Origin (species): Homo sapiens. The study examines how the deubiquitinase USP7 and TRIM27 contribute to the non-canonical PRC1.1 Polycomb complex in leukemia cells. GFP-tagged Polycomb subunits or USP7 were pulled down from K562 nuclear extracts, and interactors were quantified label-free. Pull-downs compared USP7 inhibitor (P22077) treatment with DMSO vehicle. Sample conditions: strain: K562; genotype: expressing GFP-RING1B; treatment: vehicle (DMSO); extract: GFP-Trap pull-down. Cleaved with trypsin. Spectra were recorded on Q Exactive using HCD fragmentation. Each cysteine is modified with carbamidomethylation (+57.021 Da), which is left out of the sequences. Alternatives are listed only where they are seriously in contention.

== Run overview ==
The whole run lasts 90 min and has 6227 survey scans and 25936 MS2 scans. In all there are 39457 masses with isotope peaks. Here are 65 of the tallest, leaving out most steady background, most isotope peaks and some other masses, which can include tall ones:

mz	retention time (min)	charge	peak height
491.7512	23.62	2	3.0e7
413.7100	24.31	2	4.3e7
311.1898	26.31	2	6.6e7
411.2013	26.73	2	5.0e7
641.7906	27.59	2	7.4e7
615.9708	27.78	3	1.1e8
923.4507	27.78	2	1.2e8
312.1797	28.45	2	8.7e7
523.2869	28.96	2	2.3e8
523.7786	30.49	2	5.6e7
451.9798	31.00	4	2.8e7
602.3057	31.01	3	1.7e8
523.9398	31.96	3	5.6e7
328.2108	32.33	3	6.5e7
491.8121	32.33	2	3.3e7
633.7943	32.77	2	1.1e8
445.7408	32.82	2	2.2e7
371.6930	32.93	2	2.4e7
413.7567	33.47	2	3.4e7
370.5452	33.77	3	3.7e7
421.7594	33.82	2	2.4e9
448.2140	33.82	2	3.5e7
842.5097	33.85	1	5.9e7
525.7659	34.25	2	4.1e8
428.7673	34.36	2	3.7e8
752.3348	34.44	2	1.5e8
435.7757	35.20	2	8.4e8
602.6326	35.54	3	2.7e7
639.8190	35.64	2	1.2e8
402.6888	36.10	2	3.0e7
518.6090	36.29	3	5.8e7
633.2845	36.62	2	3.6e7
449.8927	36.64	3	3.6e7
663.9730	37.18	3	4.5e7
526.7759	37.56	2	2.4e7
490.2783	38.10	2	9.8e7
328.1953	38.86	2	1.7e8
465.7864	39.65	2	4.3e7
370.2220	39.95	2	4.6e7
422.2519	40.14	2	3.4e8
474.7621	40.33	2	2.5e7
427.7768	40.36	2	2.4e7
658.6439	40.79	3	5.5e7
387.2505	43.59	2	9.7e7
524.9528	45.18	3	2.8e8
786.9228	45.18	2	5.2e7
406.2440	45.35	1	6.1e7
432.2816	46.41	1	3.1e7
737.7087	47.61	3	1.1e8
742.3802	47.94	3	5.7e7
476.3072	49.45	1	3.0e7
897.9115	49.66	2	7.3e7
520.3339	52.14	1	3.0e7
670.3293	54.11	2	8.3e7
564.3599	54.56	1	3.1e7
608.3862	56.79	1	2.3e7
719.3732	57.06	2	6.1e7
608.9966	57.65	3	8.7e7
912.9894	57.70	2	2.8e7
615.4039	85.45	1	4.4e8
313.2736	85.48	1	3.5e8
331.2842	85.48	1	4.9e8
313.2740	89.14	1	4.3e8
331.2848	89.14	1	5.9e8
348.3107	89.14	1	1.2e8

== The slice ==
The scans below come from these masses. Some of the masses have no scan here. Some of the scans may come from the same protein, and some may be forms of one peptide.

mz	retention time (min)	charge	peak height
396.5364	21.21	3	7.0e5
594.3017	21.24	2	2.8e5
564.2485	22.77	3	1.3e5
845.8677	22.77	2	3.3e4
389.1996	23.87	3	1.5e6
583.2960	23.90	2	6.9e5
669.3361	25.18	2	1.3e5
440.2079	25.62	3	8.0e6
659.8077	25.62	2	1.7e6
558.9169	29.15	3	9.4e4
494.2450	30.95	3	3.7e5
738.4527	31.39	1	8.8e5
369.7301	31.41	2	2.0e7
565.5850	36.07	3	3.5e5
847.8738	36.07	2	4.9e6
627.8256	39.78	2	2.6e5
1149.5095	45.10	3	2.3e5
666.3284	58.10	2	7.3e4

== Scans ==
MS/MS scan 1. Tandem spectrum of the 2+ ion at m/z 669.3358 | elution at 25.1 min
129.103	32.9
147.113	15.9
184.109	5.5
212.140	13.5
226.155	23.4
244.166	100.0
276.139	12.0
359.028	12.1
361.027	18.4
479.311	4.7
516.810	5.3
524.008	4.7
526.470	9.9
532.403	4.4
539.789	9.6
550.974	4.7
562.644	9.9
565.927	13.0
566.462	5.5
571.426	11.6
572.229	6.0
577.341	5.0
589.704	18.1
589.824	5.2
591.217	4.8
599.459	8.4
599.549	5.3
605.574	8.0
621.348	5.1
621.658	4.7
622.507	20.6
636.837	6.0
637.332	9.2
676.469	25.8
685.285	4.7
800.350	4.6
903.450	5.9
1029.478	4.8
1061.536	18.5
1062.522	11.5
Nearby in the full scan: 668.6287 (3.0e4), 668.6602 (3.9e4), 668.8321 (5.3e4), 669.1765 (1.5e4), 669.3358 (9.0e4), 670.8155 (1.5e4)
Best hit: M(+15.99)KGTCVEGTIPK isolated at M+1 (80%); none of these (20%)
From: Ubiquitin carboxyl-terminal hydrolase 7 (USP7, Q93009), if the peptide is right
Assignments:
mz,ion
147.113,y1 +K
244.166,y2 +P
903.450,y8
1061.536,y10 +GT
276.139,b2 +M(+15.99)K
129.103,y1-18
226.155,y2-18
212.140,b2-64
636.837,prec-64^2

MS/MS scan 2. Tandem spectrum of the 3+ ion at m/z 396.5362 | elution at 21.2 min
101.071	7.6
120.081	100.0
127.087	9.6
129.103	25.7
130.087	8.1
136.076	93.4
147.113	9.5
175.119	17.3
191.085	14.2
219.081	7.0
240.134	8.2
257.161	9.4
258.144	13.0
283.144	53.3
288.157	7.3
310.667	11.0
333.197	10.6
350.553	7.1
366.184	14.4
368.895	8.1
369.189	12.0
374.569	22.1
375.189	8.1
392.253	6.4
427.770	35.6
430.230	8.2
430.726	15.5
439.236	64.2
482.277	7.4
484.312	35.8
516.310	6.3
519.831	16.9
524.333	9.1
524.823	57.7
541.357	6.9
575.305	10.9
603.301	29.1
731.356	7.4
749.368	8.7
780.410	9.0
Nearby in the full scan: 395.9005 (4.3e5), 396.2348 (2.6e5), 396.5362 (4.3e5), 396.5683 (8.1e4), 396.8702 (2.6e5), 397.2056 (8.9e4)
Best hit: FYPDRPHQK (99%)
From: Ubiquitin carboxyl-terminal hydrolase 7 (USP7, Q93009)
Assignments:
mz,ion
147.113,y1 +K
333.197,y5^2
780.410,y6 +D
439.236,y7^2 +P
129.103,y1-18
130.087,y1-17
257.161,y2-18
258.144,y2-17
430.230,y7-18^2
430.726,y7-17^2
283.144,a2
369.189,internal PDR
603.301,internal PDRPH
731.356,internal PDRPHQ
101.071,imm Q
120.081,imm F
136.076,imm Y

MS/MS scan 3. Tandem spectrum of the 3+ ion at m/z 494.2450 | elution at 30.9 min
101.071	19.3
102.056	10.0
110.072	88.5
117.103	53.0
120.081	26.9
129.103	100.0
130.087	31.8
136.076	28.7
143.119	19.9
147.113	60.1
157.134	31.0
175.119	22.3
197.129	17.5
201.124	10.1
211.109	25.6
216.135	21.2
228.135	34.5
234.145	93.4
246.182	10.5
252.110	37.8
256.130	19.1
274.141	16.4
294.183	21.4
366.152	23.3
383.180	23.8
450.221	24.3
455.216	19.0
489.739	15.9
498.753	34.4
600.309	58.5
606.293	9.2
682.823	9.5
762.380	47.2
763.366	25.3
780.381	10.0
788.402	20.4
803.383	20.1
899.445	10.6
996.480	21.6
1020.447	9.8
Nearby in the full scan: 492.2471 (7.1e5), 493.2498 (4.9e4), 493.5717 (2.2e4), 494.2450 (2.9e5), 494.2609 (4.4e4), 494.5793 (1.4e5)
Best hit: VQADAPHGVAWDSK (99%)
From: Ubiquitin carboxyl-terminal hydrolase 7 (USP7, Q93009)
Assignments:
mz,ion
147.113,y1 +K
234.145,y2 +S
606.293,y5 +AWD
762.380,y7 +GV
899.445,y8 +H
450.221,y8^2
996.480,y9 +P
498.753,y9^2
228.135,b2 +VQ
129.103,y1-18
130.087,y1-17
216.135,y2-18
489.739,y9-18^2
682.823,y13-17^2
211.109,b2-17
101.071,imm Q
110.072,imm H

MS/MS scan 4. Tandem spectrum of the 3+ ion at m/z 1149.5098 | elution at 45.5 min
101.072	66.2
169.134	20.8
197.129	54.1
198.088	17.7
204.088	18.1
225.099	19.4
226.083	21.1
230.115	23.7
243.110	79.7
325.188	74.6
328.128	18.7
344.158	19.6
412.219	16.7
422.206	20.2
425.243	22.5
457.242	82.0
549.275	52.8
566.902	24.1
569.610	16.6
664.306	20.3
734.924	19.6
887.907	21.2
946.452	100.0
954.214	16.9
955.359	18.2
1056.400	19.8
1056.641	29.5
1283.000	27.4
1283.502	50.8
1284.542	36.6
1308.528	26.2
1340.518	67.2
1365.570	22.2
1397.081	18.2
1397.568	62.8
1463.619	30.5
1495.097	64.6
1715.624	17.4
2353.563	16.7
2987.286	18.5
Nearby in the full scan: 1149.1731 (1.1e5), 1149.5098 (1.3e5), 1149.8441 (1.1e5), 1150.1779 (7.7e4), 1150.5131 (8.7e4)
Best hit: ITQNPVINGNVALSDGHN(+0.98)TAEEDM(+15.99)EDDTSWR isolated at M+1 (90%)
From: Ubiquitin carboxyl-terminal hydrolase 7 (USP7, Q93009)
Assignments:
mz,ion
549.275,y4
664.306,y5 +D
1715.624,y14
955.359,y16^2 +GH
1056.400,y18^2 +SD
1283.502,y23^2
1340.518,y24^2 +N
1397.081,y25^2 +I
457.242,b4
1308.528,y24-64^2
197.129,b2-18
325.188,b3-18
344.158,internal TQN
101.072,imm Q

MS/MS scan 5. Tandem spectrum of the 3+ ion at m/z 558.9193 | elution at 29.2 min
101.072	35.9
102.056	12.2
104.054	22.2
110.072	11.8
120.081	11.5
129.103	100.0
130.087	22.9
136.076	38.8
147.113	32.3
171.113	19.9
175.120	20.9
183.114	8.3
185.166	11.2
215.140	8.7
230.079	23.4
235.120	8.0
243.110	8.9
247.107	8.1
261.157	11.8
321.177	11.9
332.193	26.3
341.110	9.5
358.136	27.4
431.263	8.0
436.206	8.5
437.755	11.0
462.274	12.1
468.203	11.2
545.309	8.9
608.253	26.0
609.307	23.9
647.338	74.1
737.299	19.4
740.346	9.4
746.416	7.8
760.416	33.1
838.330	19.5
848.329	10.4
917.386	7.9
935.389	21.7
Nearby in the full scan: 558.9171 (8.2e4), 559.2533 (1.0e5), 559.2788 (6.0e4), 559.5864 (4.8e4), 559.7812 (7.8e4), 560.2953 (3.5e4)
Best hit: KAVYM(+15.99)MPTEGDDSSK (95%)
From: Ubiquitin carboxyl-terminal hydrolase 7 (USP7, Q93009)
Assignments:
mz,ion
147.113,y1 +K
321.177,y3 +SS
436.206,y4 +D
608.253,y6 +GD
737.299,y7 +E
838.330,y8 +T
935.389,y9 +P
468.203,y9^2
462.274,b4
609.307,b5 +M(+15.99)
740.346,b6 +M
129.103,y1-18
130.087,y1-17
917.386,y9-18
183.114,b2-17
545.309,b5-64
102.056,imm E
104.054,imm M
136.076,imm Y
Probably co-isolated: DNQLSEVANK, 2+, precursor 559.28. Ions: b2 230.079, y2 261.157, y3 332.193, b3 358.136, y4 431.263, y6 647.338, y7 760.416

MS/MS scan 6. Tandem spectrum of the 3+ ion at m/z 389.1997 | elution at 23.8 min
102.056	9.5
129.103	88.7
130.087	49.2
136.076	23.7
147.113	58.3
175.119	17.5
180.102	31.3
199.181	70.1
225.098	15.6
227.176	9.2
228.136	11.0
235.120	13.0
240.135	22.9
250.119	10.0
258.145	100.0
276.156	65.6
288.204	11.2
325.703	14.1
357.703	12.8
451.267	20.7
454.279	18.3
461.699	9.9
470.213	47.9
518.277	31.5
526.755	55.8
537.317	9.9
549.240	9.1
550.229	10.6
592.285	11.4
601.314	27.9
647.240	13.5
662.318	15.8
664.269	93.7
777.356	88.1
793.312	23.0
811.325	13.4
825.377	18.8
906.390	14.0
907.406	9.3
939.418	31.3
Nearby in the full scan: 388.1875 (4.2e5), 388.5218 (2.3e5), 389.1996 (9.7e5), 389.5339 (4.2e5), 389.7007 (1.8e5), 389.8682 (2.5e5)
Best hit: IINYRDDEK (99%)
From: Ubiquitin carboxyl-terminal hydrolase 7 (USP7, Q93009)
Assignments:
mz,ion
147.113,y1 +K
276.156,y2 +E
662.318,y5 +RDD
825.377,y6 +Y
939.418,y7 +N
470.213,y7^2
526.755,y8^2 +I
227.176,b2 +II
129.103,y1-18
130.087,y1-17
258.145,y2-18
461.699,y7-17^2
199.181,a2
228.136,internal IN
549.240,internal NYRD
550.229,internal YRDD
102.056,imm E
136.076,imm Y

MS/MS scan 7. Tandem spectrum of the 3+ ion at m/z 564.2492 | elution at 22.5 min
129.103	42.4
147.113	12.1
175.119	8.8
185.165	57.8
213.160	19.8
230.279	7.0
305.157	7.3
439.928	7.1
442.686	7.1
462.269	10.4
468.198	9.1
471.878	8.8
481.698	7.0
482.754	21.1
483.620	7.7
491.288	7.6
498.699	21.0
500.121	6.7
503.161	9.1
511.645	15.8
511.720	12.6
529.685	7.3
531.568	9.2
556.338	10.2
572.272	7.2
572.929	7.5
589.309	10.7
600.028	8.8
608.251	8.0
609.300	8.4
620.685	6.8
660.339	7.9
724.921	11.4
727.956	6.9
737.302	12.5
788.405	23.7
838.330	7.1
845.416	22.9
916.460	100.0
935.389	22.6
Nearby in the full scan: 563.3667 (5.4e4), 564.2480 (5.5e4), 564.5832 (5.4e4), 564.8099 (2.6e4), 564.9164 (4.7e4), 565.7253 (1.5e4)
Against scan 5, this peptide measures about 15.99 Da heavier. Recurring here: that scan's b4, b5, y1, y6, y7, y8, y9 and y9^2.
Best hit: KAVYM(+15.99)M(+15.99)PTEGDDSSK (99%)
From: Ubiquitin carboxyl-terminal hydrolase 7 (USP7, Q93009)
Assignments:
mz,ion
147.113,y1 +K
608.251,y6
737.302,y7 +E
838.330,y8 +T
935.389,y9 +P
468.198,y9^2
462.269,b4
609.300,b5 +M(+15.99)
305.157,b5^2
129.103,y1-18

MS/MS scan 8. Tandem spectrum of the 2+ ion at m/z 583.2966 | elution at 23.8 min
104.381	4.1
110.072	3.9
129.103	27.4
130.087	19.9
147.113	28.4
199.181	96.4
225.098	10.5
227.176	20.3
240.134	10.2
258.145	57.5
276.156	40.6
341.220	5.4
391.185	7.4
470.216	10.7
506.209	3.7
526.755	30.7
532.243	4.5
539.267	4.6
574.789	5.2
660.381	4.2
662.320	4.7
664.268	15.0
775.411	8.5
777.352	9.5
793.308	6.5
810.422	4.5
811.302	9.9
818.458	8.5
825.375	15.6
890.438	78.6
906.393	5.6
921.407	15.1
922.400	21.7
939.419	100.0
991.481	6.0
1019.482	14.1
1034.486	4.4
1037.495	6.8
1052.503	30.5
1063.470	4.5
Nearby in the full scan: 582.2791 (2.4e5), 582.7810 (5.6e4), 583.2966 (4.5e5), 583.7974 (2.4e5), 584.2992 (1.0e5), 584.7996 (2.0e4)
The same neutral mass as scan 6, in a different charge state and at about the same time. Recurring here: that scan's b2, y1, y2, y6, y7, y7^2 and y8^2.
Best hit: IINYRDDEK (99%)
From: Ubiquitin carboxyl-terminal hydrolase 7 (USP7, Q93009)
Assignments:
mz,ion
147.113,y1 +K
276.156,y2 +E
391.185,y3 +D
506.209,y4 +D
825.375,y6 +YR
939.419,y7 +N
470.216,y7^2
1052.503,y8 +I
526.755,y8^2
227.176,b2 +II
341.220,b3 +N
660.381,b5 +YR
775.411,b6 +D
890.438,b7 +D
1019.482,b8 +E
129.103,y1-18
130.087,y1-17
258.145,y2-18
921.407,y7-18
922.400,y7-17
1034.486,y8-18
199.181,a2
991.481,a8
574.789,prec-17^2

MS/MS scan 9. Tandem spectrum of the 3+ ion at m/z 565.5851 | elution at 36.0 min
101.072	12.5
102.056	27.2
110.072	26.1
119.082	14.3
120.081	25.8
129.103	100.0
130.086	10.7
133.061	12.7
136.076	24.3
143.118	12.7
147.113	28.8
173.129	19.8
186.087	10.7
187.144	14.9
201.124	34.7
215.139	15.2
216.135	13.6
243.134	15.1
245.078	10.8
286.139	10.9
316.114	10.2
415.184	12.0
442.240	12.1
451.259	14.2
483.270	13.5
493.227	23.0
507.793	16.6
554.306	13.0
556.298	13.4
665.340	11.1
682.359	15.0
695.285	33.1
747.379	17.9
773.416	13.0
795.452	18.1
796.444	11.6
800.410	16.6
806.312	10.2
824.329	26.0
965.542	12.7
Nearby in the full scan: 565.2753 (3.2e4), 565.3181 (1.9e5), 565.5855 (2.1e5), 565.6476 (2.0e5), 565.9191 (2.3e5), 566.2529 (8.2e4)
Best hit: DGLTNAGELESDSGSDK (90%)
From: Polycomb complex protein BMI-1 (BMI1, P35226)
Assignments:
mz,ion
147.113,y1 +K
493.227,y5
695.285,y7 +SD
824.329,y8 +E
286.139,b3 +DGL
129.103,y1-18
130.086,y1-17
806.312,y8-18
102.056,imm E

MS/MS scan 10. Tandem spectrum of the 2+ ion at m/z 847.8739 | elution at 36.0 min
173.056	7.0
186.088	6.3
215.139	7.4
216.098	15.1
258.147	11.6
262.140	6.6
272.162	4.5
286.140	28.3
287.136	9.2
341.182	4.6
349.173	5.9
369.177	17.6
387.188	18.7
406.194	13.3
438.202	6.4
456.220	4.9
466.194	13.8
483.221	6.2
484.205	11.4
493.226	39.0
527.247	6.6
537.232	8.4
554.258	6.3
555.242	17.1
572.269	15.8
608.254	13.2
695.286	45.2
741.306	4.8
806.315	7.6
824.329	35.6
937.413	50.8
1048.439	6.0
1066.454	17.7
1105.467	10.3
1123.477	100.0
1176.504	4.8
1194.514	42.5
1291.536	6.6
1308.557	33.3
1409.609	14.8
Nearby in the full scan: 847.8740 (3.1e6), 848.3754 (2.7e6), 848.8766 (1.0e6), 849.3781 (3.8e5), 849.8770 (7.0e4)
Same neutral mass as scan 9, at another charge and at about the same time. The peaks in common include that scan's b3, y5, y7 and y8.
Best hit: DGLTNAGELESDSGSDK (99%)
From: Polycomb complex protein BMI-1 (BMI1, P35226)
Assignments:
mz,ion
262.140,y2 +DK
349.173,y3 +S
406.194,y4 +G
493.226,y5 +S
608.254,y6 +D
695.286,y7 +S
824.329,y8 +E
937.413,y9 +L
1066.454,y10 +E
1123.477,y11 +G
1194.514,y12 +A
1308.557,y13 +N
1409.609,y14 +T
173.056,b2 +DG
286.140,b3 +L
387.188,b4 +T
572.269,b6 +NA
806.315,y8-18
1048.439,y10-18
1105.467,y11-18
1176.504,y12-18
1291.536,y13-17
369.177,b4-18
483.221,b5-18
484.205,b5-17
554.258,b6-18
555.242,b6-17
741.306,b8-17
258.147,a3
186.088,internal NA
215.139,internal LT
216.098,internal TN
272.162,internal GLT
287.136,internal TNA

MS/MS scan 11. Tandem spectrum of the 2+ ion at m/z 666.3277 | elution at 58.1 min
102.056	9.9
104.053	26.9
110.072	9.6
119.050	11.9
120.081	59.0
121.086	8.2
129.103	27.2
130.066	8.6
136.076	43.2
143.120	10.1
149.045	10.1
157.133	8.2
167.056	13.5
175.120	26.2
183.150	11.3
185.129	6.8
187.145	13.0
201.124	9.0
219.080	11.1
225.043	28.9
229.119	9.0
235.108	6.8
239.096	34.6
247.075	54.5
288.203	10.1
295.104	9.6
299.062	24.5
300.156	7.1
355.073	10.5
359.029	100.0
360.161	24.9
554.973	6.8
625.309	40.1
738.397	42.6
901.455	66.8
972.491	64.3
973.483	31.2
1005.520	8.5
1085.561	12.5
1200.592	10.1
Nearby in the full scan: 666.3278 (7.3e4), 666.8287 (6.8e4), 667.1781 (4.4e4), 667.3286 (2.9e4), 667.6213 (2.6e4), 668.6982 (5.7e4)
Best hit: MDIAYIYTWR (99%)
From: Polycomb complex protein BMI-1 (BMI1, P35226)
Assignments:
mz,ion
175.120,y1 +R
625.309,y4 +YTW
738.397,y5 +I
901.455,y6 +Y
972.491,y7 +A
1085.561,y8 +I
1200.592,y9 +D
247.075,b2 +MD
360.161,b3 +I
219.080,a2
157.133,internal IA-28
185.129,internal IA
201.124,internal DI-28
229.119,internal DI
235.108,internal AY
300.156,internal DIA
104.053,imm M
136.076,imm Y

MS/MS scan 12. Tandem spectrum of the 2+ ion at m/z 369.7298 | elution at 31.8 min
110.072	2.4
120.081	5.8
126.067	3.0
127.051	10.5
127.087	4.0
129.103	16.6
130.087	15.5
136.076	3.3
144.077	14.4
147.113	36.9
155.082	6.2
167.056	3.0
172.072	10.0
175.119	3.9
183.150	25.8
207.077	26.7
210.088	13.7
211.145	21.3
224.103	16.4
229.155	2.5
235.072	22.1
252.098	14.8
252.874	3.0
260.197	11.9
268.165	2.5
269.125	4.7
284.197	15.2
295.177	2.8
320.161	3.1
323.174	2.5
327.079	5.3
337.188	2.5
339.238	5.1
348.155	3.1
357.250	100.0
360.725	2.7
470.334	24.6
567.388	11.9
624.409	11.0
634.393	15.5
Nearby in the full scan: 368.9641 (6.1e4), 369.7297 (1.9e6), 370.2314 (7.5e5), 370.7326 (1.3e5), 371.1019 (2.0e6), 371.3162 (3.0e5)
Best hit: NGPLPLK (99%)
From: Polycomb complex protein BMI-1 (BMI1, P35226) (or a close relative)
Assignments:
mz,ion
147.113,y1 +K
260.197,y2 +L
357.250,y3 +P
470.334,y4 +L
567.388,y5 +P
284.197,y5^2
624.409,y6 +G
172.072,b2 +NG
269.125,b3 +P
129.103,y1-18
130.087,y1-17
339.238,y3-18
252.098,b3-17
144.077,a2
360.725,prec-18^2
127.087,internal GP-28
155.082,internal GP
183.150,internal PL-28
211.145,internal PL
268.165,internal GPL

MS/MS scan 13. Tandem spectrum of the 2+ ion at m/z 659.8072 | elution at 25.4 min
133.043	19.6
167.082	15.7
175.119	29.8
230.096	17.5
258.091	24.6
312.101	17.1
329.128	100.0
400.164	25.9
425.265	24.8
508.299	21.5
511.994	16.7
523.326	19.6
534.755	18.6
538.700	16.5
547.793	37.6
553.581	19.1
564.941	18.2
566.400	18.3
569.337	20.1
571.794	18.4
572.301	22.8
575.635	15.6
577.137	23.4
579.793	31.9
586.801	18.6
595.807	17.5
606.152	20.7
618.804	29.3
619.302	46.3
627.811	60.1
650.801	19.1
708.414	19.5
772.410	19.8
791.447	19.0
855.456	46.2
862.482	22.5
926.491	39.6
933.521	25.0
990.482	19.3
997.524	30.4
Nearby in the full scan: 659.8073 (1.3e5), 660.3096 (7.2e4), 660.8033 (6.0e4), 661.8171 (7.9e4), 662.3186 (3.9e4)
Best hit: CPAAM(+15.99)TVM(+15.99)HLR (99%)
From: Polycomb complex protein BMI-1 (BMI1, P35226)
Assignments:
mz,ion
175.119,y1 +R
425.265,y3 +HL
572.301,y4 +M(+15.99)
772.410,y6 +TV
990.482,y8 +AM(+15.99)
579.793,y10^2 +PA
258.091,b2 +CP
329.128,b3 +A
400.164,b4 +A
508.299,y4-64
708.414,y6-64
855.456,y7-64
926.491,y8-64
997.524,y9-64
547.793,y10-64^2
133.043,a1
230.096,a2
627.811,prec-64^2
650.801,prec-18^2

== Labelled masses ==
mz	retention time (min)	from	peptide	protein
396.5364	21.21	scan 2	FYPDRPHQK	USP7
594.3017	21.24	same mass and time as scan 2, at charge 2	FYPDRPHQK	USP7
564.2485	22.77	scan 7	KAVYM(+15.99)M(+15.99)PTEGDDSSK	USP7
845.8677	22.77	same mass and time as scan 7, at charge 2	KAVYM(+15.99)M(+15.99)PTEGDDSSK	USP7
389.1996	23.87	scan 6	IINYRDDEK	USP7
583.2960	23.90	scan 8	IINYRDDEK	USP7
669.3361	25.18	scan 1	M(+15.99)KGTCVEGTIPK isolated at M+1 (uncertain)	USP7, if the peptide is right
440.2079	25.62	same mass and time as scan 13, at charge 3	CPAAM(+15.99)TVM(+15.99)HLR	BMI1
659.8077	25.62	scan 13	CPAAM(+15.99)TVM(+15.99)HLR	BMI1
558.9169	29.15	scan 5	KAVYM(+15.99)MPTEGDDSSK	USP7
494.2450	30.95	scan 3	VQADAPHGVAWDSK	USP7
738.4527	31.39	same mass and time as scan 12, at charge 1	NGPLPLK	BMI1 (or a close relative)
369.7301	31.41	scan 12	NGPLPLK	BMI1 (or a close relative)
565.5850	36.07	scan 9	DGLTNAGELESDSGSDK	BMI1
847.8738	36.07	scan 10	DGLTNAGELESDSGSDK	BMI1
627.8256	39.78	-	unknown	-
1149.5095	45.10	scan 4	ITQNPVINGNVALSDGHN(+0.98)TAEEDM(+15.99)EDDTSWR isolated at M+1	USP7
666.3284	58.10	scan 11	MDIAYIYTWR	BMI1

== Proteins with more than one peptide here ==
- Scans 2, 3, 4, 5, 6, 7 and 8: 5 peptides of Ubiquitin carboxyl-terminal hydrolase 7 (USP7, Q93009). These scans cover residues 36-66, 105-113, 140-148, 195-208 and 240-254 of its 1102 residues. Scan 1 may belong here too.
- Scans 9, 10, 11, 12 and 13: 4 peptides of Polycomb complex protein BMI-1 (BMI1, P35226). These scans cover residues 166-176, 207-216, 218-224 and 241-257 of its 326 residues. 1 of the peptides could also come from a close relative.